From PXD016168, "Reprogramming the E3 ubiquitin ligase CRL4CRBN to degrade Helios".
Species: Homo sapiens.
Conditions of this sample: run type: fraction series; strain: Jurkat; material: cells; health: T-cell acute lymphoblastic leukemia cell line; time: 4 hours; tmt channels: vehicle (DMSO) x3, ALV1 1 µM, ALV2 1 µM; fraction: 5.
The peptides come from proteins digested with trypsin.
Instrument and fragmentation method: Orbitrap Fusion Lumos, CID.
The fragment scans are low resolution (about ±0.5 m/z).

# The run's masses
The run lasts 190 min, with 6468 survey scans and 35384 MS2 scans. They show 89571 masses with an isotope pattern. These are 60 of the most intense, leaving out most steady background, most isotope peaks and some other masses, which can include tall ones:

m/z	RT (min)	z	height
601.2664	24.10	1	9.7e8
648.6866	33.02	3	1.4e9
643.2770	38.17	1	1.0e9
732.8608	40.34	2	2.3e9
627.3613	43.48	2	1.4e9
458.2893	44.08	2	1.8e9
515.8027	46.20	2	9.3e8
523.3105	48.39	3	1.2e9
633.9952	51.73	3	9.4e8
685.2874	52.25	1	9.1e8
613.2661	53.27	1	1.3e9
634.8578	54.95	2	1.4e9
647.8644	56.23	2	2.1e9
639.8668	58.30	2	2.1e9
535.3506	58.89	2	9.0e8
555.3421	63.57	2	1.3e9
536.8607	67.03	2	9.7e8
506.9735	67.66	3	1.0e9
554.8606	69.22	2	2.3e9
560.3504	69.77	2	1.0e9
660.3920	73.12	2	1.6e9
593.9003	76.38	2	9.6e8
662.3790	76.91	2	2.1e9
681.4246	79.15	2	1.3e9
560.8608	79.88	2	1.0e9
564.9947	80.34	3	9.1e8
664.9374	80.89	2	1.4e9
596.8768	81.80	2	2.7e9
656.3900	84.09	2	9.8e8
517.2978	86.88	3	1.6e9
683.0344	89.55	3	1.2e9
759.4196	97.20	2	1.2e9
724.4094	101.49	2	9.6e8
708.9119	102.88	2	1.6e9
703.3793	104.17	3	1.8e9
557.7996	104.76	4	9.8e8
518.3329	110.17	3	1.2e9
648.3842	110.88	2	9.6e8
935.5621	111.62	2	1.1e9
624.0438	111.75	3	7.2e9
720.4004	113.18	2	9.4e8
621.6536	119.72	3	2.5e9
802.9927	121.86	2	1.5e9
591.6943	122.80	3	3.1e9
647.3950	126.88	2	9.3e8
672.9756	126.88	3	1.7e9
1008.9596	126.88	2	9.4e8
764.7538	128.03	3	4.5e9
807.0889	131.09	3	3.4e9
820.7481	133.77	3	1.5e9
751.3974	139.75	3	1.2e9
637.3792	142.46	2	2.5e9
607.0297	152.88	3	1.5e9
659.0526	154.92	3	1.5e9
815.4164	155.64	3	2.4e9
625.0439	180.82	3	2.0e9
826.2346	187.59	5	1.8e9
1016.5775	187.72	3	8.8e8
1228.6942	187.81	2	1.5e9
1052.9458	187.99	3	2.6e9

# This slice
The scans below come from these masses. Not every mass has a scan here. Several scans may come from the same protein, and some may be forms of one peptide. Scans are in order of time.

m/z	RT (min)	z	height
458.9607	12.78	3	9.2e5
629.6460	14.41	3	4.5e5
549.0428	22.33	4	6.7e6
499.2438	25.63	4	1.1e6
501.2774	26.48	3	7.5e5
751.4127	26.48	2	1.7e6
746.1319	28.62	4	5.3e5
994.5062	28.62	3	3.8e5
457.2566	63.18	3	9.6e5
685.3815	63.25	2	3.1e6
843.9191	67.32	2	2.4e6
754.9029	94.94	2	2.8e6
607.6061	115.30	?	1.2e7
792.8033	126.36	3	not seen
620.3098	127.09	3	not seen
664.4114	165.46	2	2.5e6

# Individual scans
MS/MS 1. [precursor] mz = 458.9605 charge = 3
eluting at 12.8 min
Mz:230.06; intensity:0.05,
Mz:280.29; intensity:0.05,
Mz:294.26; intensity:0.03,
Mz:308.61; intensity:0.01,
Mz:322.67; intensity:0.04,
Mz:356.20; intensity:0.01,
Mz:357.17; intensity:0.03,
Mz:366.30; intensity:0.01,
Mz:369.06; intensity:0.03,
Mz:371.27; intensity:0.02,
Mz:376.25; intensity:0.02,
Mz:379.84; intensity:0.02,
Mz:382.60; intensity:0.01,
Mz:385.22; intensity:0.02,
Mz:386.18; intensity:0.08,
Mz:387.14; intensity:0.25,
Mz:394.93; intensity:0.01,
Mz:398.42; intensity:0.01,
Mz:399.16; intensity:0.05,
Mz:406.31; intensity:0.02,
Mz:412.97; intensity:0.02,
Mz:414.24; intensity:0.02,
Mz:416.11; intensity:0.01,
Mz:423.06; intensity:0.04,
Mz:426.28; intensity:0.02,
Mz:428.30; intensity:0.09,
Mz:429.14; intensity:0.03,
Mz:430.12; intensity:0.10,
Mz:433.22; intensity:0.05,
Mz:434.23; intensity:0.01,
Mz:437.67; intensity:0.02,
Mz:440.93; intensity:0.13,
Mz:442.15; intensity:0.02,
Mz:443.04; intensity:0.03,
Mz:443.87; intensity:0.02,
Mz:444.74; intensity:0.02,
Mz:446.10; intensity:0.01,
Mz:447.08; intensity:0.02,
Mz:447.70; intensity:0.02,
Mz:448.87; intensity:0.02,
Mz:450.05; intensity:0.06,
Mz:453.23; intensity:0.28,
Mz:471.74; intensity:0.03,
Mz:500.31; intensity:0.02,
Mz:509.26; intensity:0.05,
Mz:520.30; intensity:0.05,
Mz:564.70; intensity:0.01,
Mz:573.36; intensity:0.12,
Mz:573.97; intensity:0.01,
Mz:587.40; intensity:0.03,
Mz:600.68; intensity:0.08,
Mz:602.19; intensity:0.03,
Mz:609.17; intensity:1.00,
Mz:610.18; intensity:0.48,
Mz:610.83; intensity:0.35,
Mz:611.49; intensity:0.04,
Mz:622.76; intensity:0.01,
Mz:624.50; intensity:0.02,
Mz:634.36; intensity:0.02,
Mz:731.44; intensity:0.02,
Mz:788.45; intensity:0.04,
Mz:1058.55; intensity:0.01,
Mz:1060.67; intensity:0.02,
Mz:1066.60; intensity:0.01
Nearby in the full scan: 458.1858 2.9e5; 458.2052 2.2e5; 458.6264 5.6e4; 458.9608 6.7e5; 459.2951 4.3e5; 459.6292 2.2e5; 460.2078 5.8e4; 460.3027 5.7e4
Hits:
1. (tmt)-K(tmt)GPNSGK(tmt): 0.99
Annotated peaks: 294.26 b(1)++; 322.67 b(2)++; 386.18 y(6)-NH3++ or y(6)-H2O++; 428.30 b(4)++; 433.22 y(2); 434.23 y(2) isotope; 453.23 precursor-H2O+++; 471.74 b(5)++; 520.30 y(3); 587.40 b(1); 788.45 y(6)

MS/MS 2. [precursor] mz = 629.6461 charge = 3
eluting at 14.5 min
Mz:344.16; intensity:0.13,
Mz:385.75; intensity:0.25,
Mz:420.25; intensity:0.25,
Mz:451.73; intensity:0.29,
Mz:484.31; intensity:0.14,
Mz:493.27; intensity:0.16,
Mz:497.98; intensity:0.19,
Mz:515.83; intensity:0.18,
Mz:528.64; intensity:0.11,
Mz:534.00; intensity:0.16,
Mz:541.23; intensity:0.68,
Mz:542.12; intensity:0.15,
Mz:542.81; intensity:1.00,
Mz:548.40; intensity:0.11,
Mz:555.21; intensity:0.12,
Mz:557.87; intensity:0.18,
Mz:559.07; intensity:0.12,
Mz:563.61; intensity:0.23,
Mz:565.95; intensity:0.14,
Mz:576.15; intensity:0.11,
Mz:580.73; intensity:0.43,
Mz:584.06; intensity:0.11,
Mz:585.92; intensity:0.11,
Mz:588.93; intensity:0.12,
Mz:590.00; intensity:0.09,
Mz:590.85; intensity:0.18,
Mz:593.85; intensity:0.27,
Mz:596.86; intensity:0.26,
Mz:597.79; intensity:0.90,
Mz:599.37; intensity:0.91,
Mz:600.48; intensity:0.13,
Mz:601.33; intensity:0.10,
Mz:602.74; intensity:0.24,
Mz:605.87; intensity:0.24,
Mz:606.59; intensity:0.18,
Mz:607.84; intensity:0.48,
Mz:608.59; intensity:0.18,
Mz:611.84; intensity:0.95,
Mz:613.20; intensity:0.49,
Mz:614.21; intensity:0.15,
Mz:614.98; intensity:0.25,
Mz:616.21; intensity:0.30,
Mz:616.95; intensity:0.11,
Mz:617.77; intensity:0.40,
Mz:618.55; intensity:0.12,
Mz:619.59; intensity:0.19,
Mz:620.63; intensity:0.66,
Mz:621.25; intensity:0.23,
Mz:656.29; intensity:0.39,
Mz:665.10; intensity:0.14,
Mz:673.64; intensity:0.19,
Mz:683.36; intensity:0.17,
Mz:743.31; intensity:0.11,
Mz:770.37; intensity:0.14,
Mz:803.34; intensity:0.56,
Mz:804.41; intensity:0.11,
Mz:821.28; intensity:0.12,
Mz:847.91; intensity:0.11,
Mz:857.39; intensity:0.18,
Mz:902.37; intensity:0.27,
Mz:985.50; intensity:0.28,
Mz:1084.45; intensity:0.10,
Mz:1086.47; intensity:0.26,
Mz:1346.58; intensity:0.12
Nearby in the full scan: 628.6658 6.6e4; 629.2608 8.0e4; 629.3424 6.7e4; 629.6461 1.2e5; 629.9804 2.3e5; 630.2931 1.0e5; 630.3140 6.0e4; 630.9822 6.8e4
Hits:
1. (tmt)-NPNQSSQVM(ox)DPPTAR: 0.99
Annotated peaks: 344.16 b(1); 451.73 y(8)++; 484.31 b(7)-H2O++; 493.27 b(7)++; 515.83 y(9)++; 541.23 y(5); 542.12 y(5) isotope; 542.81 b(8)++; 555.21 b(3); 593.85 y(11)-H2O++; 602.74 y(11)++; 616.21 b(9)++; 656.29 y(6); 683.36 b(4); 770.37 b(5); 803.34 y(7); 804.41 y(7) isotope; 821.28 b(13)++; 847.91 b(14)-H2O++; 857.39 b(6); 902.37 y(8); 985.50 b(7); 1084.45 b(8); 1346.58 b(10)

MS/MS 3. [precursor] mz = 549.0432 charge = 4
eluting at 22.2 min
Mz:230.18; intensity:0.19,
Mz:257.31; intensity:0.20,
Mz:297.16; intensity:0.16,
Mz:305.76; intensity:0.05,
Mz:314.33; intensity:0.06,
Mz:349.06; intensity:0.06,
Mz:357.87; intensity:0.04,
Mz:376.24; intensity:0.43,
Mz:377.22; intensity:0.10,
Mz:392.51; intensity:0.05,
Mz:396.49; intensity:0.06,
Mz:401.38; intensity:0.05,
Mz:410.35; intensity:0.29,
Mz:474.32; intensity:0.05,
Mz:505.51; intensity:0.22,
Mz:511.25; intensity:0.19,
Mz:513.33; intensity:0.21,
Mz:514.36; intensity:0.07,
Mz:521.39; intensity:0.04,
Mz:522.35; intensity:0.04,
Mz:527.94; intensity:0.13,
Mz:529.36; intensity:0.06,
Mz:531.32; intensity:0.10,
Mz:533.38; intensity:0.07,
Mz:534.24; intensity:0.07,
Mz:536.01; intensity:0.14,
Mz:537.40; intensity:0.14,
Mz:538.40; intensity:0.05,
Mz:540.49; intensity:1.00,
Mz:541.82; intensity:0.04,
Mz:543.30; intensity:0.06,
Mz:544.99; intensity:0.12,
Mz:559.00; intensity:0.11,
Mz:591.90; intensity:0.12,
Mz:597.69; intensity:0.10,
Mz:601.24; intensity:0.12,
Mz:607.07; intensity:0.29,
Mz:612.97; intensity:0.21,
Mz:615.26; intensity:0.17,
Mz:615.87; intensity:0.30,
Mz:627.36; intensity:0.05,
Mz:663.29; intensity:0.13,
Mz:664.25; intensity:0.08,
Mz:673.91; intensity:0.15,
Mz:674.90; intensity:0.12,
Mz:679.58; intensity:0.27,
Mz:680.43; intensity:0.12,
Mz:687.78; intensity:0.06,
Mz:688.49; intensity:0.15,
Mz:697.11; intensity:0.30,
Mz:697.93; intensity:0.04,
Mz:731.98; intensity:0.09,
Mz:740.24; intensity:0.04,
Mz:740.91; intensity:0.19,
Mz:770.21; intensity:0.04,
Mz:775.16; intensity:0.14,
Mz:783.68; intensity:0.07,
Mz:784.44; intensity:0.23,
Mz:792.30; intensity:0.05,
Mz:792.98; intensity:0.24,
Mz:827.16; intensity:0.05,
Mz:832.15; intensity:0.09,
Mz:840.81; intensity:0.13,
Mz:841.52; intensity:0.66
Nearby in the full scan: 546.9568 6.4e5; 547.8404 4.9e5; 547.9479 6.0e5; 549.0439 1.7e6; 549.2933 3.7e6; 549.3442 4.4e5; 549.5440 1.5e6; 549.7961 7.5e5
Hits:
1. (tmt)-AC(cam)SDRPTVIYSSNHK(tmt): 0.99
Annotated peaks: 257.31 y(2)++; 314.33 y(3)++; 376.24 y(1); 377.22 y(1) isotope; 410.35 b(5)++; 511.25 y(11)+++; 513.33 y(2); 514.36 y(2) isotope; 559.00 b(8)++; 615.26 b(9)++; 627.36 y(3); 663.29 b(4); 664.25 b(4) isotope; 697.11 b(10)++; 840.81 b(13)++

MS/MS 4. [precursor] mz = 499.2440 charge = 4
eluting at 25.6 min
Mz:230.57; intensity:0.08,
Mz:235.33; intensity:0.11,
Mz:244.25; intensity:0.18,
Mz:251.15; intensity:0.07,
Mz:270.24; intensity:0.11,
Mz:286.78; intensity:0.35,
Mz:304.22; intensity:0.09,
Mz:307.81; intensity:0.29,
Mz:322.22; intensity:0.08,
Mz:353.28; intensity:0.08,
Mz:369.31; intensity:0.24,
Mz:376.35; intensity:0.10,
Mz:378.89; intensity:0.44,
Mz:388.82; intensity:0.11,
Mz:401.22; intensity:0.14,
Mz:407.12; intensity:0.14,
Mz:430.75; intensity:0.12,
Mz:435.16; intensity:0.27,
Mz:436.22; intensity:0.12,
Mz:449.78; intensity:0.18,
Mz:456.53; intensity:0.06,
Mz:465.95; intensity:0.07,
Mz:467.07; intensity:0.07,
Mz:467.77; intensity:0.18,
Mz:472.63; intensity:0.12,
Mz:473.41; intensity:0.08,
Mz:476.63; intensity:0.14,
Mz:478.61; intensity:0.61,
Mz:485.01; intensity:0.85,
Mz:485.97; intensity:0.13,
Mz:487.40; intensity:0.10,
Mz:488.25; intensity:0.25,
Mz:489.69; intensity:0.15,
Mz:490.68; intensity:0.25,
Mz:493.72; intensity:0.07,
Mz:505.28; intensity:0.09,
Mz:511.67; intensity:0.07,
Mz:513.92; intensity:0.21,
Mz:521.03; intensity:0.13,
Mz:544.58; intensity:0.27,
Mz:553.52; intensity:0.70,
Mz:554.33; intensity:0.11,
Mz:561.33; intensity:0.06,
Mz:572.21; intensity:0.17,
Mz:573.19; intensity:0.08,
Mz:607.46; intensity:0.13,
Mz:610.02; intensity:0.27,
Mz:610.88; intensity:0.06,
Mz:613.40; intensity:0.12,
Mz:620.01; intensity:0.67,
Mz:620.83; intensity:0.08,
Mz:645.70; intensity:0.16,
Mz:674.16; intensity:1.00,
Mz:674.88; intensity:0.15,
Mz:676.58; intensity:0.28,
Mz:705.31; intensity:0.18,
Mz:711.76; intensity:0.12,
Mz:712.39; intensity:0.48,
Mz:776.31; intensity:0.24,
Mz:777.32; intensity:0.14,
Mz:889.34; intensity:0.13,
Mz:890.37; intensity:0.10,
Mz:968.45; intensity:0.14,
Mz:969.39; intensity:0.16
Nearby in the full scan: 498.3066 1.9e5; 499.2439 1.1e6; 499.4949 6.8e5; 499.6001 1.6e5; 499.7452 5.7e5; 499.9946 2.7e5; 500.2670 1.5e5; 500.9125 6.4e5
Hits:
1. (tmt)-GNSC(cam)GAIHPDIAHMER: 0.99
Annotated peaks: 286.78 y(4)++; 304.22 y(2); 322.22 y(5)++; 378.89 y(6)++; 401.22 b(2); 435.16 y(3); 485.01 y(8)++; 488.25 b(3); 513.92 b(8)++; 553.52 y(9)++; 572.21 y(4); 573.19 y(4) isotope; 610.02 y(10)++; 620.01 b(10)++; 674.16 y(12)++; 676.58 b(11)++; 705.31 b(5); 711.76 b(12)++; 776.31 b(6); 777.32 b(6) isotope; 889.34 b(7); 968.45 y(8)

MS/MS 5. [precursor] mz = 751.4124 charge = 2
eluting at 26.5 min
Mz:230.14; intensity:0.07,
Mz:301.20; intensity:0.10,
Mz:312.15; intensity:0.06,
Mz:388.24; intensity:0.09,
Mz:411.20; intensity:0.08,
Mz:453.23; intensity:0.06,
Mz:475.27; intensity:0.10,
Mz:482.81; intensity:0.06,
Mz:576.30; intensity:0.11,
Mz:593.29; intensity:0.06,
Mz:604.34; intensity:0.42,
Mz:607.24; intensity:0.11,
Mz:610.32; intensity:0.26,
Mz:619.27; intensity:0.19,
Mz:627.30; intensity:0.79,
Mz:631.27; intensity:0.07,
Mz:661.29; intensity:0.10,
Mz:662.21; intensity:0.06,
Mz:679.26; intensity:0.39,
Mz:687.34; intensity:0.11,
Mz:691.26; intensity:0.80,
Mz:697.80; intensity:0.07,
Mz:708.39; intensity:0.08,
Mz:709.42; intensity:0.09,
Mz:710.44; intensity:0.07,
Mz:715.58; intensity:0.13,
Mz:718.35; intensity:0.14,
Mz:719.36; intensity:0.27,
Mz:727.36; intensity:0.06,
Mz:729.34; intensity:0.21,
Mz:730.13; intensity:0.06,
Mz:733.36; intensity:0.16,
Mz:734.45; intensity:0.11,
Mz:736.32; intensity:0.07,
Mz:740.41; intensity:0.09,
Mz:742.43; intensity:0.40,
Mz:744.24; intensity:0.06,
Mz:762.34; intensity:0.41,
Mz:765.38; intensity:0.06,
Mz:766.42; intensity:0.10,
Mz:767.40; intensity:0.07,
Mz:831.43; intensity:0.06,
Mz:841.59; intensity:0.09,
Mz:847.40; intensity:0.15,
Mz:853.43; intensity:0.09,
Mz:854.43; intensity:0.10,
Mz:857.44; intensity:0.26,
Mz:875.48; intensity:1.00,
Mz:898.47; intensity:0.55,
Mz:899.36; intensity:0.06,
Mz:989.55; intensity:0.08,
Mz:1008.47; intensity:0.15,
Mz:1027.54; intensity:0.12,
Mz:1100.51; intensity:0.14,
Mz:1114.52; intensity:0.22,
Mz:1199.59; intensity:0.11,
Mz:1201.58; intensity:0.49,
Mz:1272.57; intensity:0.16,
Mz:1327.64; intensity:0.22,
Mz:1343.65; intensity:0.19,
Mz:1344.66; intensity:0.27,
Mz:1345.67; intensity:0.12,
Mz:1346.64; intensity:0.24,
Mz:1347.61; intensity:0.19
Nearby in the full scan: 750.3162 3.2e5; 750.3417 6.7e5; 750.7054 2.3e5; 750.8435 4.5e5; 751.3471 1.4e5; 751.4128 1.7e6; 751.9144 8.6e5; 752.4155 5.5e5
Hits:
1. (tmt)-ASSEGTIPQVQR: 0.99
Annotated peaks: 301.20 b(1); 388.24 b(2); 475.27 b(3); 576.30 a(4); 604.34 b(4); 610.32 y(5)-NH3; 627.30 y(5); 661.29 b(5); 740.41 y(6); 742.43 precursor-H2O++; 744.24 b(6)-H2O; 762.34 b(6); 841.59 y(7); 847.40 a(7); 857.44 b(7)-H2O; 875.48 b(7); 898.47 y(8); 899.36 y(8) isotope; 1027.54 y(9); 1100.51 b(9); 1114.52 y(10); 1199.59 b(10); 1201.58 y(11); 1327.64 b(11)

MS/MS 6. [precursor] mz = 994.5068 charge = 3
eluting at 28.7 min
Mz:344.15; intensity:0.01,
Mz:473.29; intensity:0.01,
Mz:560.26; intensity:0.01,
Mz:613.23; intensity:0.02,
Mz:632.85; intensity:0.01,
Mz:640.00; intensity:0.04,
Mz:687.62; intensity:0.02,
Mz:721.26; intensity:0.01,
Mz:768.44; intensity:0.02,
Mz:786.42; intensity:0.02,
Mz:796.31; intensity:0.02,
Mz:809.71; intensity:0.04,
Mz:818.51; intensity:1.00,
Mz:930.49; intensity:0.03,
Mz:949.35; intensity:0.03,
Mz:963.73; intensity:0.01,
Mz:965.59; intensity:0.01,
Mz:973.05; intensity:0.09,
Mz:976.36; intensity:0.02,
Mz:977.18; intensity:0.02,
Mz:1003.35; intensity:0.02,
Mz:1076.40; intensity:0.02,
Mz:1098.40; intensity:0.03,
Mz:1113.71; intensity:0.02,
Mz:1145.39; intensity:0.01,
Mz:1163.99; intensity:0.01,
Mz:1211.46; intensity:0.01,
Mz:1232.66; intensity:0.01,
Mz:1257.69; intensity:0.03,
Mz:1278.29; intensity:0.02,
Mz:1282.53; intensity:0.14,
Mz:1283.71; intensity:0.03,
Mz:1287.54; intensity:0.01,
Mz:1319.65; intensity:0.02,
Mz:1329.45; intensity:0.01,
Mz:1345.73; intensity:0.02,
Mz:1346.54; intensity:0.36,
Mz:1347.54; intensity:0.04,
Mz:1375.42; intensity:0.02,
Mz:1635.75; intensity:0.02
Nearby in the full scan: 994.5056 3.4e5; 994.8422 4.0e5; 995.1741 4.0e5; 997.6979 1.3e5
Hits:
1. (tmt)-NPNQSSQVM(ox)DPPTARPTEPESPK(tmt): 0.90
Annotated peaks: 818.51 y(13)++; 949.35 y(15)++; 1098.40 b(18)++; 1346.54 b(10); 1347.54 b(10) isotope; 1635.75 y(13)

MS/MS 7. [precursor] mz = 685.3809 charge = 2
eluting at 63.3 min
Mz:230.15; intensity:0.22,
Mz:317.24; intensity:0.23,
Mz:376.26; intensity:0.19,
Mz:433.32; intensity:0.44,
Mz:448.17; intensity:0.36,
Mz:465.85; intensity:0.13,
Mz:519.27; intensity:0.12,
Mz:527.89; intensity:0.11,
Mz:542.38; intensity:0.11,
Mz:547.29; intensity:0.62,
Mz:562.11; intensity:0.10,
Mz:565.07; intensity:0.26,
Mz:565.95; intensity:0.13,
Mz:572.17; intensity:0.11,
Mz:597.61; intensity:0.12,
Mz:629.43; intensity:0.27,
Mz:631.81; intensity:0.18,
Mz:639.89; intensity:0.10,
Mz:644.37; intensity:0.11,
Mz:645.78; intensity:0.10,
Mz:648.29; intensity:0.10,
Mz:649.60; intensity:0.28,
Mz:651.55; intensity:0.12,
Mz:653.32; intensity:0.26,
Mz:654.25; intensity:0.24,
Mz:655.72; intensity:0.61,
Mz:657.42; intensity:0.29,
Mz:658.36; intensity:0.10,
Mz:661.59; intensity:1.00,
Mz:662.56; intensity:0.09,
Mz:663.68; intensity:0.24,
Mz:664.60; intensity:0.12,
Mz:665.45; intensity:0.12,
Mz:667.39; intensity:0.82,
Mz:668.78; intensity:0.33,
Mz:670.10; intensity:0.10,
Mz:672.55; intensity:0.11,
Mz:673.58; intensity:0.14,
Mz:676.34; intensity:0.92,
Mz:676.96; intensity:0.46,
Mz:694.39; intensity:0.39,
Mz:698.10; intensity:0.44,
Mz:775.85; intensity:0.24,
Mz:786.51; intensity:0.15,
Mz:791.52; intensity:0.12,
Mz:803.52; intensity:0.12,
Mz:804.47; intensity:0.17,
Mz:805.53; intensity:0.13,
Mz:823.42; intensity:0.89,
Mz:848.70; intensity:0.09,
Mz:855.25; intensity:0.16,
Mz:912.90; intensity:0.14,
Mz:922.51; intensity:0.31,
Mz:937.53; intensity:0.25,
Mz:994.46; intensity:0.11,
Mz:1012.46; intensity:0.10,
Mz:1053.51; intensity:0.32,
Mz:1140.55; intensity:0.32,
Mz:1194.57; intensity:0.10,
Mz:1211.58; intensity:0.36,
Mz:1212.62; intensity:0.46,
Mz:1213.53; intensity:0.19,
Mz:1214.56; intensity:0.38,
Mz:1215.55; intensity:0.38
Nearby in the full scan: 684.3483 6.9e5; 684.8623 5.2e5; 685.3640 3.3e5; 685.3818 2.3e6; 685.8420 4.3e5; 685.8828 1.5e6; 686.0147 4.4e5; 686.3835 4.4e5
Hits:
1. (tmt)-SMVEFNGK(tmt): 0.99
Annotated peaks: 317.24 b(1); 376.26 y(1); 433.32 y(2); 448.17 b(2); 519.27 a(3); 547.29 y(3) or b(3); 694.39 y(4); 823.42 y(5); 922.51 y(6); 937.53 b(6); 994.46 b(7); 1053.51 y(7)

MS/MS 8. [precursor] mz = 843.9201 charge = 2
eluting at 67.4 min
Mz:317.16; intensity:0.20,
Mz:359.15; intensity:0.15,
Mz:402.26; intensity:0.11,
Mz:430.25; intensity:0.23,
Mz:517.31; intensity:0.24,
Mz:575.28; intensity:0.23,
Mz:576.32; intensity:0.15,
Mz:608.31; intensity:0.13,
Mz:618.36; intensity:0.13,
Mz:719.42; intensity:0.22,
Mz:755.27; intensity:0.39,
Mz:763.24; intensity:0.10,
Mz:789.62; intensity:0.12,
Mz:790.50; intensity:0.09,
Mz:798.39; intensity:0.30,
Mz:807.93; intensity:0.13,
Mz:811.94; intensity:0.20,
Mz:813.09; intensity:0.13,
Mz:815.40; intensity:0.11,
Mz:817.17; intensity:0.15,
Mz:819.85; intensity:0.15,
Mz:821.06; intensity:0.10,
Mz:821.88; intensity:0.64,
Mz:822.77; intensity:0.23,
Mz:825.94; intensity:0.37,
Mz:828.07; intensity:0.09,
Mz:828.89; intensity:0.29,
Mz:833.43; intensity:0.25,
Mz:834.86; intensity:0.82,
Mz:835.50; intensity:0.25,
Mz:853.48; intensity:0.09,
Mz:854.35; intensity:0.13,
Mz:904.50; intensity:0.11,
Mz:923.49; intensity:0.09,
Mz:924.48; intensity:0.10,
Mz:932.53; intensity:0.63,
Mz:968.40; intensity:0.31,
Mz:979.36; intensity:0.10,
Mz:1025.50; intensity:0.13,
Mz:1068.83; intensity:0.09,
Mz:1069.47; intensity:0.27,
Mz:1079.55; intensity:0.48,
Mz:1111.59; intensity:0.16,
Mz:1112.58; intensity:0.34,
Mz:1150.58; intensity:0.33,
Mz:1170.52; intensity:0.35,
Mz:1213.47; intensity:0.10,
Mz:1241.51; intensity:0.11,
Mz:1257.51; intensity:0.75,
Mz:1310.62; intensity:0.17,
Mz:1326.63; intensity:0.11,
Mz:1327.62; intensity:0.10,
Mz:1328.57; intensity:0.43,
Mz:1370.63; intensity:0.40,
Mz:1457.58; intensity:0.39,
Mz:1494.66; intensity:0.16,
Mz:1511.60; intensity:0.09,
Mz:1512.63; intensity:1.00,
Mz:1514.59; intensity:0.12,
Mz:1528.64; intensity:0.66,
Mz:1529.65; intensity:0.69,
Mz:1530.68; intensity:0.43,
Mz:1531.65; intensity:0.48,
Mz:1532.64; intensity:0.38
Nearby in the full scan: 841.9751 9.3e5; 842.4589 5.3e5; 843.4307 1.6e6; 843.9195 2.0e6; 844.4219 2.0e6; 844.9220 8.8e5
Hits:
1. (tmt)-SLSTTNVFAC(cam)SDR: 0.99
Annotated peaks: 317.16 b(1); 359.15 y(3)-H2O; 402.26 a(2); 430.25 b(2); 517.31 b(3); 608.31 y(5); 618.36 b(4); 719.42 b(5); 755.27 y(6); 815.40 b(6)-H2O; 833.43 b(6); 834.86 precursor-H2O++; 854.35 y(7); 904.50 a(7); 932.53 b(7); 968.40 y(8); 1069.47 y(9); 1079.55 b(8); 1150.58 b(9); 1170.52 y(10); 1257.51 y(11); 1310.62 b(10); 1370.63 y(12); 1494.66 b(12)-H2O; 1512.63 b(12)

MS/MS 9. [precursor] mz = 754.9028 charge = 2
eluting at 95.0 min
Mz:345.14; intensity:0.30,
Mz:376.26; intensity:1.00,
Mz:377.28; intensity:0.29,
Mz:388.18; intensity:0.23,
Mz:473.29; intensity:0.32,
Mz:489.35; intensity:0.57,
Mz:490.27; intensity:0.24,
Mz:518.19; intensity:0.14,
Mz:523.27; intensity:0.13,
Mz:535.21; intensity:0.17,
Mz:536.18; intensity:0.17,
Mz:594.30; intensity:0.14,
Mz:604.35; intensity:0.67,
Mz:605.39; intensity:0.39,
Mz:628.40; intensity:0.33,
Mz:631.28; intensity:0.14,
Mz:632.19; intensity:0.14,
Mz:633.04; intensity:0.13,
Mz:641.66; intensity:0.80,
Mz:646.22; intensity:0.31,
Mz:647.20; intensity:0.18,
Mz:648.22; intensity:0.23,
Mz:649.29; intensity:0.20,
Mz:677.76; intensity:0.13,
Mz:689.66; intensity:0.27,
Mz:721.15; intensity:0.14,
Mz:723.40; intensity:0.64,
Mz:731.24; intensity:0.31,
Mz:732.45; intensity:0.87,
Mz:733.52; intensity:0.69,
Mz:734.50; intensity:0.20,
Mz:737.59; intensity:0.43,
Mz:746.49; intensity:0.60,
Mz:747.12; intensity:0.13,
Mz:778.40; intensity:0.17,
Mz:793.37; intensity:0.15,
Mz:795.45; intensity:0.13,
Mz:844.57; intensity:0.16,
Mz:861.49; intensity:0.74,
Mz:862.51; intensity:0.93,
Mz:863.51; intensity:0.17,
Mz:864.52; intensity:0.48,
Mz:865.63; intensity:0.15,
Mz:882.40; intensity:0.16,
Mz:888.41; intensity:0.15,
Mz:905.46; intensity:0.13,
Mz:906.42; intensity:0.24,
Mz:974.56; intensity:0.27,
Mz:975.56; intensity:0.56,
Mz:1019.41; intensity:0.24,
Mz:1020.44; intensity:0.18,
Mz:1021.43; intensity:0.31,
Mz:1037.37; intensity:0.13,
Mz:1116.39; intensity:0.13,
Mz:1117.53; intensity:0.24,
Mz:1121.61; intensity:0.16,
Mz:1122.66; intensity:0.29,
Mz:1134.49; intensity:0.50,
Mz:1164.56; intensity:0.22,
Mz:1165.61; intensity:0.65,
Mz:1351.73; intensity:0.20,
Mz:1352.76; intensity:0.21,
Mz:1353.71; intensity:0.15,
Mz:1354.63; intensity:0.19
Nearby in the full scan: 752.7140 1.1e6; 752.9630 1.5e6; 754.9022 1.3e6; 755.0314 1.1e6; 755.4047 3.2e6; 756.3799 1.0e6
Hits:
1. LNC(cam)FLEQDLK(tmt): 0.99
Annotated peaks: 376.26 y(1); 377.28 y(1) isotope; 388.18 b(3); 489.35 y(2); 490.27 y(2) isotope; 518.19 b(4)-NH3; 535.21 b(4); 604.35 y(3); 631.28 b(5)-NH3; 641.66 y(8)++; 648.22 b(5); 732.45 y(4); 861.49 y(5); 888.41 b(7)-NH3; 905.46 b(7); 974.56 y(6); 1116.39 b(9)-NH3; 1121.61 y(7)

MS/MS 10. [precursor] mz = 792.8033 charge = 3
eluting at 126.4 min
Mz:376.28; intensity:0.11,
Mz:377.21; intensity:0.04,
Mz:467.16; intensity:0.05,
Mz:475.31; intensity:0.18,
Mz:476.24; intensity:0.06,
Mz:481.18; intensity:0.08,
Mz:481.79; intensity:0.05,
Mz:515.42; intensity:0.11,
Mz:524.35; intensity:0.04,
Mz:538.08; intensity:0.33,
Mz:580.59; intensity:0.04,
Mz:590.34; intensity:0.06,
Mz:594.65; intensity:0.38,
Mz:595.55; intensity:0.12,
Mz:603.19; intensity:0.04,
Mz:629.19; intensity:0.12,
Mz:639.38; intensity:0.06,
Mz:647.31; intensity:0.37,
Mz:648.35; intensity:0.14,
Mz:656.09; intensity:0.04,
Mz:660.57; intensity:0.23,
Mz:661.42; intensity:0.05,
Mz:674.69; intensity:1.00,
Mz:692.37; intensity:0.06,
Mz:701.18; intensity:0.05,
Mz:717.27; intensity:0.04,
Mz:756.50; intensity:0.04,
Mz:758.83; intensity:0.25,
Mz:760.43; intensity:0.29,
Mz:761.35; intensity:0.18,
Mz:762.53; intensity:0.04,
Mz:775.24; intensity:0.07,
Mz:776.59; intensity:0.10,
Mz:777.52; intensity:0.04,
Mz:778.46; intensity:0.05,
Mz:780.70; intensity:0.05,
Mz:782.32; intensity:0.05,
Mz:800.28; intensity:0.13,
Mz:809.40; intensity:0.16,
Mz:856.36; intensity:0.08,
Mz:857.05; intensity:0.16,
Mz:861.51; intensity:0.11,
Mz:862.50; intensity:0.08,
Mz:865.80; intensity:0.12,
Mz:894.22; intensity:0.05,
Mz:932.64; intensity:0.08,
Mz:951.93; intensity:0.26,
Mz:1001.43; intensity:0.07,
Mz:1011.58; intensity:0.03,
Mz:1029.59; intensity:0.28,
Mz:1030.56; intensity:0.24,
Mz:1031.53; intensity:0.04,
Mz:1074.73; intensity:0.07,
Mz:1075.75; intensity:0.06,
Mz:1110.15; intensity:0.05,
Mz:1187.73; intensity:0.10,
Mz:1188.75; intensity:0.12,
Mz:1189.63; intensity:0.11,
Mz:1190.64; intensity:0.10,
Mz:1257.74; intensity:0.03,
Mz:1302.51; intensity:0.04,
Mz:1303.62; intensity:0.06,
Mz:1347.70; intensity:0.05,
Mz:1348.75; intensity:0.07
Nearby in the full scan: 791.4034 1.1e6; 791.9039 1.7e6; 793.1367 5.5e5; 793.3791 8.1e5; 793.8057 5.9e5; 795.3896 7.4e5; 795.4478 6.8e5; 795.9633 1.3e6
Hits:
1. (tmt)-K(tmt)NPYLIC(cam)PATIGDVK(tmt): 0.99
Annotated peaks: 376.28 y(1); 377.21 y(1) isotope; 475.31 y(2); 476.24 y(2) isotope; 515.42 y(8)++; 538.08 b(5)++; 590.34 y(3); 594.65 b(6)++; 647.31 y(4); 648.35 y(4) isotope; 674.69 b(7)++; 758.83 b(9)++; 760.43 y(5); 761.35 y(5) isotope; 809.40 b(10)++; 861.51 y(6); 865.80 b(11)++; 894.22 b(12)++; 932.64 y(7); 951.93 b(13)++; 1011.58 y(8)-H2O; 1029.59 y(8); 1074.73 b(5); 1075.75 b(5) isotope; 1187.73 b(6); 1347.70 b(7)

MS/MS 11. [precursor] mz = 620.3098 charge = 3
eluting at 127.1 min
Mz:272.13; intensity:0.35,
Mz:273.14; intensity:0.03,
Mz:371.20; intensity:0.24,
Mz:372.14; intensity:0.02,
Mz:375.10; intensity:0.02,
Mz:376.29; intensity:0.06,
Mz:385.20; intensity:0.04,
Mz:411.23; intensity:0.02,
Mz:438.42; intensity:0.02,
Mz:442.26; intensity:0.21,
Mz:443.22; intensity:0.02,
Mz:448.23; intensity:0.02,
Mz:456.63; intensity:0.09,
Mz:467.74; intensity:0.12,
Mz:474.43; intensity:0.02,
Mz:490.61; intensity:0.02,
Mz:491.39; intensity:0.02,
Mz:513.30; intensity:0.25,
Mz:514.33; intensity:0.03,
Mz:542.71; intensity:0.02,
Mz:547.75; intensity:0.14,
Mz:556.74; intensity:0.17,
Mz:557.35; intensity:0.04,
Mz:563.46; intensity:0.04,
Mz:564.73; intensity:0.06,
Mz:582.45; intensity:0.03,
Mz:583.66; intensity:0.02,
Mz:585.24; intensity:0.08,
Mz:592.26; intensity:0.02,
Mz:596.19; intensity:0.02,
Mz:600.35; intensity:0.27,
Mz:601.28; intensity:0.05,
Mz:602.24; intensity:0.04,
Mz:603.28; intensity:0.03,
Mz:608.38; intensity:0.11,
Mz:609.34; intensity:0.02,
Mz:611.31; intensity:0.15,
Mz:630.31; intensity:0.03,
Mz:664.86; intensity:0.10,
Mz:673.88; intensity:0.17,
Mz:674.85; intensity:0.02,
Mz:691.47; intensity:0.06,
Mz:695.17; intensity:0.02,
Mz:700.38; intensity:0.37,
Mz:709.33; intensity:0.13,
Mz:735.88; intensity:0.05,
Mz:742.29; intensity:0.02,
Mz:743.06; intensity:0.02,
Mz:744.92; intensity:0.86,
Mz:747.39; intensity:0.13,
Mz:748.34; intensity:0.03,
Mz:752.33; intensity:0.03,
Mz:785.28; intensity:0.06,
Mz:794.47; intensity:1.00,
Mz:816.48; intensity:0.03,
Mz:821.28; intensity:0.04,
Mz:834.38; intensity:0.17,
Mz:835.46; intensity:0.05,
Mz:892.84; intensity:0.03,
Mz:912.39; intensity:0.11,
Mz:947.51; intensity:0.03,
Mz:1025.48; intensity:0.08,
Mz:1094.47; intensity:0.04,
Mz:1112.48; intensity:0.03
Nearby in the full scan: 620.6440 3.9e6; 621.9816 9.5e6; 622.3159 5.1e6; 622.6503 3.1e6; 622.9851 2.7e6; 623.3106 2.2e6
Hits:
1. (tmt)-AFC(cam)SGC(cam)LSFSAAVPR: 0.99
Annotated peaks: 272.13 y(2); 371.20 y(3); 372.14 y(3) isotope; 442.26 y(4); 443.22 y(4) isotope; 448.23 b(2); 474.43 y(9)++; 513.30 y(5); 514.33 y(5) isotope; 547.75 b(8)-H2O++; 556.74 b(8)++; 600.35 y(6); 601.28 y(6) isotope; 608.38 b(3); 609.34 b(3) isotope; 630.31 b(9)++; 664.86 b(10)-H2O++; 673.88 b(10)++; 700.38 b(11)-H2O++; 709.33 b(11)++; 744.92 b(12)++; 747.39 y(7); 748.34 y(7) isotope; 752.33 b(5); 794.47 b(13)++; 834.38 y(8); 835.46 y(8) isotope; 912.39 b(6); 947.51 y(9); 1025.48 b(7); 1094.47 b(8)-H2O; 1112.48 b(8)

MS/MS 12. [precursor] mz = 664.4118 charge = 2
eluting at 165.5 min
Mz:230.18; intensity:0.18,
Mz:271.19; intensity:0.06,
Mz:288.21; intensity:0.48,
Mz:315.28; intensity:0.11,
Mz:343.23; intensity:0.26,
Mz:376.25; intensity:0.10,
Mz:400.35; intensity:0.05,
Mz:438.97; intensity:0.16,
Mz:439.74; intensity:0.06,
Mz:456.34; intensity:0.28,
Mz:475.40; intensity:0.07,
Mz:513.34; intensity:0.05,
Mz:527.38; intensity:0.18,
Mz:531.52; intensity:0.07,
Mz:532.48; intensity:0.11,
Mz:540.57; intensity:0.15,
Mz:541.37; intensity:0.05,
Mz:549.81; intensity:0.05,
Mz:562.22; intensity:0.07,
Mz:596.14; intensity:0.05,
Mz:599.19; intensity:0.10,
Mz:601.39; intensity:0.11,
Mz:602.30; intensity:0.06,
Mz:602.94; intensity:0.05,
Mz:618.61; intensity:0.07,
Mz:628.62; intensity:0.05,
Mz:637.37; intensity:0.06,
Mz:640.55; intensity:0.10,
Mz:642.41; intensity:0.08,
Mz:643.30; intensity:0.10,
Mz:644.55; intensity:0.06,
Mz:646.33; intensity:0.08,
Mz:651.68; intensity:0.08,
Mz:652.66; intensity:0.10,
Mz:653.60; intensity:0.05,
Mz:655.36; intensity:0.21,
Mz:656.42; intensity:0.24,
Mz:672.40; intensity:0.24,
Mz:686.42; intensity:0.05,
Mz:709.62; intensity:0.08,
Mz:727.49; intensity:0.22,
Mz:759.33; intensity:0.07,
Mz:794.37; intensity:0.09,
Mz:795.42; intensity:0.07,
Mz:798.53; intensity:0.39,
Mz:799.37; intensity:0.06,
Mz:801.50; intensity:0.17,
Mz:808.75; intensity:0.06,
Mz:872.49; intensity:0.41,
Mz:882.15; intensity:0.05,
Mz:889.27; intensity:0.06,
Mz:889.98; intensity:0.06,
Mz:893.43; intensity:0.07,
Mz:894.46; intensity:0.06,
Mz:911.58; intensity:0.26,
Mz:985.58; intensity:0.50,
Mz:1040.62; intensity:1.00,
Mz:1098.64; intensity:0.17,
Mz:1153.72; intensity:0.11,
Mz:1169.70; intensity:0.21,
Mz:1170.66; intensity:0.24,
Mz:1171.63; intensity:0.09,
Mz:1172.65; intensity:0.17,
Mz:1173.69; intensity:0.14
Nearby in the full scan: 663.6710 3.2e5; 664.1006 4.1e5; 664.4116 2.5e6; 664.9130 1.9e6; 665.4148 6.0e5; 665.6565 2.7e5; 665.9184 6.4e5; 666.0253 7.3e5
Hits:
1. (tmt)-LLAEAALELR: 0.99
Annotated peaks: 271.19 y(2)-NH3; 288.21 y(2); 315.28 a(1); 343.23 b(1); 456.34 b(2); 513.34 y(4)-NH3; 527.38 b(3); 601.39 y(5); 656.42 b(4); 672.40 y(6); 727.49 b(5); 798.53 b(6); 799.37 b(6) isotope; 801.50 y(7); 872.49 y(8); 911.58 b(7); 985.58 y(9); 1040.62 b(8); 1153.72 b(9)

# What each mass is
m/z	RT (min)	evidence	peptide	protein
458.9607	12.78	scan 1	(tmt)-K(tmt)GPNSGK(tmt)	SCML2
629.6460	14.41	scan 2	(tmt)-NPNQSSQVM(ox)DPPTAR	TNIP1
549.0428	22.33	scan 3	(tmt)-AC(cam)SDRPTVIYSSNHK(tmt)	DDB1
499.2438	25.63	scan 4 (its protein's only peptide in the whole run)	(tmt)-GNSC(cam)GAIHPDIAHMER	PHLDB3 (rests on one peptide)
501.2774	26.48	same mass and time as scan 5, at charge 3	(tmt)-ASSEGTIPQVQR	UTP14A
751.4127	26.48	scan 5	(tmt)-ASSEGTIPQVQR	UTP14A
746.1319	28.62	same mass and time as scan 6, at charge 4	(tmt)-NPNQSSQVM(ox)DPPTARPTEPESPK(tmt)	TNIP1
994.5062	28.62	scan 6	(tmt)-NPNQSSQVM(ox)DPPTARPTEPESPK(tmt)	TNIP1
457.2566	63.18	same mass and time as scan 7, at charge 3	(tmt)-SMVEFNGK(tmt)	DDB1
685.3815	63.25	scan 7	(tmt)-SMVEFNGK(tmt)	DDB1
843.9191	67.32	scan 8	(tmt)-SLSTTNVFAC(cam)SDR	DDB1
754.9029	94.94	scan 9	LNC(cam)FLEQDLK(tmt)	KIF11
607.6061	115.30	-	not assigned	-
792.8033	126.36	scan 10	(tmt)-K(tmt)NPYLIC(cam)PATIGDVK(tmt)	SCML2
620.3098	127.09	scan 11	(tmt)-AFC(cam)SGC(cam)LSFSAAVPR	ZFYVE19
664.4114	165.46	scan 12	(tmt)-LLAEAALELR	ZFYVE19

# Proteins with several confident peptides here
- Scans 1 and 10: 2 peptides of Sex comb on midleg-like protein 2 (SCML2, Q9UQR0). These scans cover residues 184-198 and 309-315 of its 700 residues.
- Scans 2 and 6: 2 peptides of TNFAIP3-interacting protein 1 (TNIP1, Q15025). These scans cover residues 607-629 of its 636 residues.
- Scans 3, 7 and 8: 3 peptides of DNA damage-binding protein 1 (DDB1, Q16531). These scans cover residues 643-665 and 872-879 of its 1140 residues.
- Scans 11 and 12: 2 peptides of Abscission/NoCut checkpoint regulator (ZFYVE19, Q96K21). These scans cover residues 102-116 and 308-317 of its 471 residues.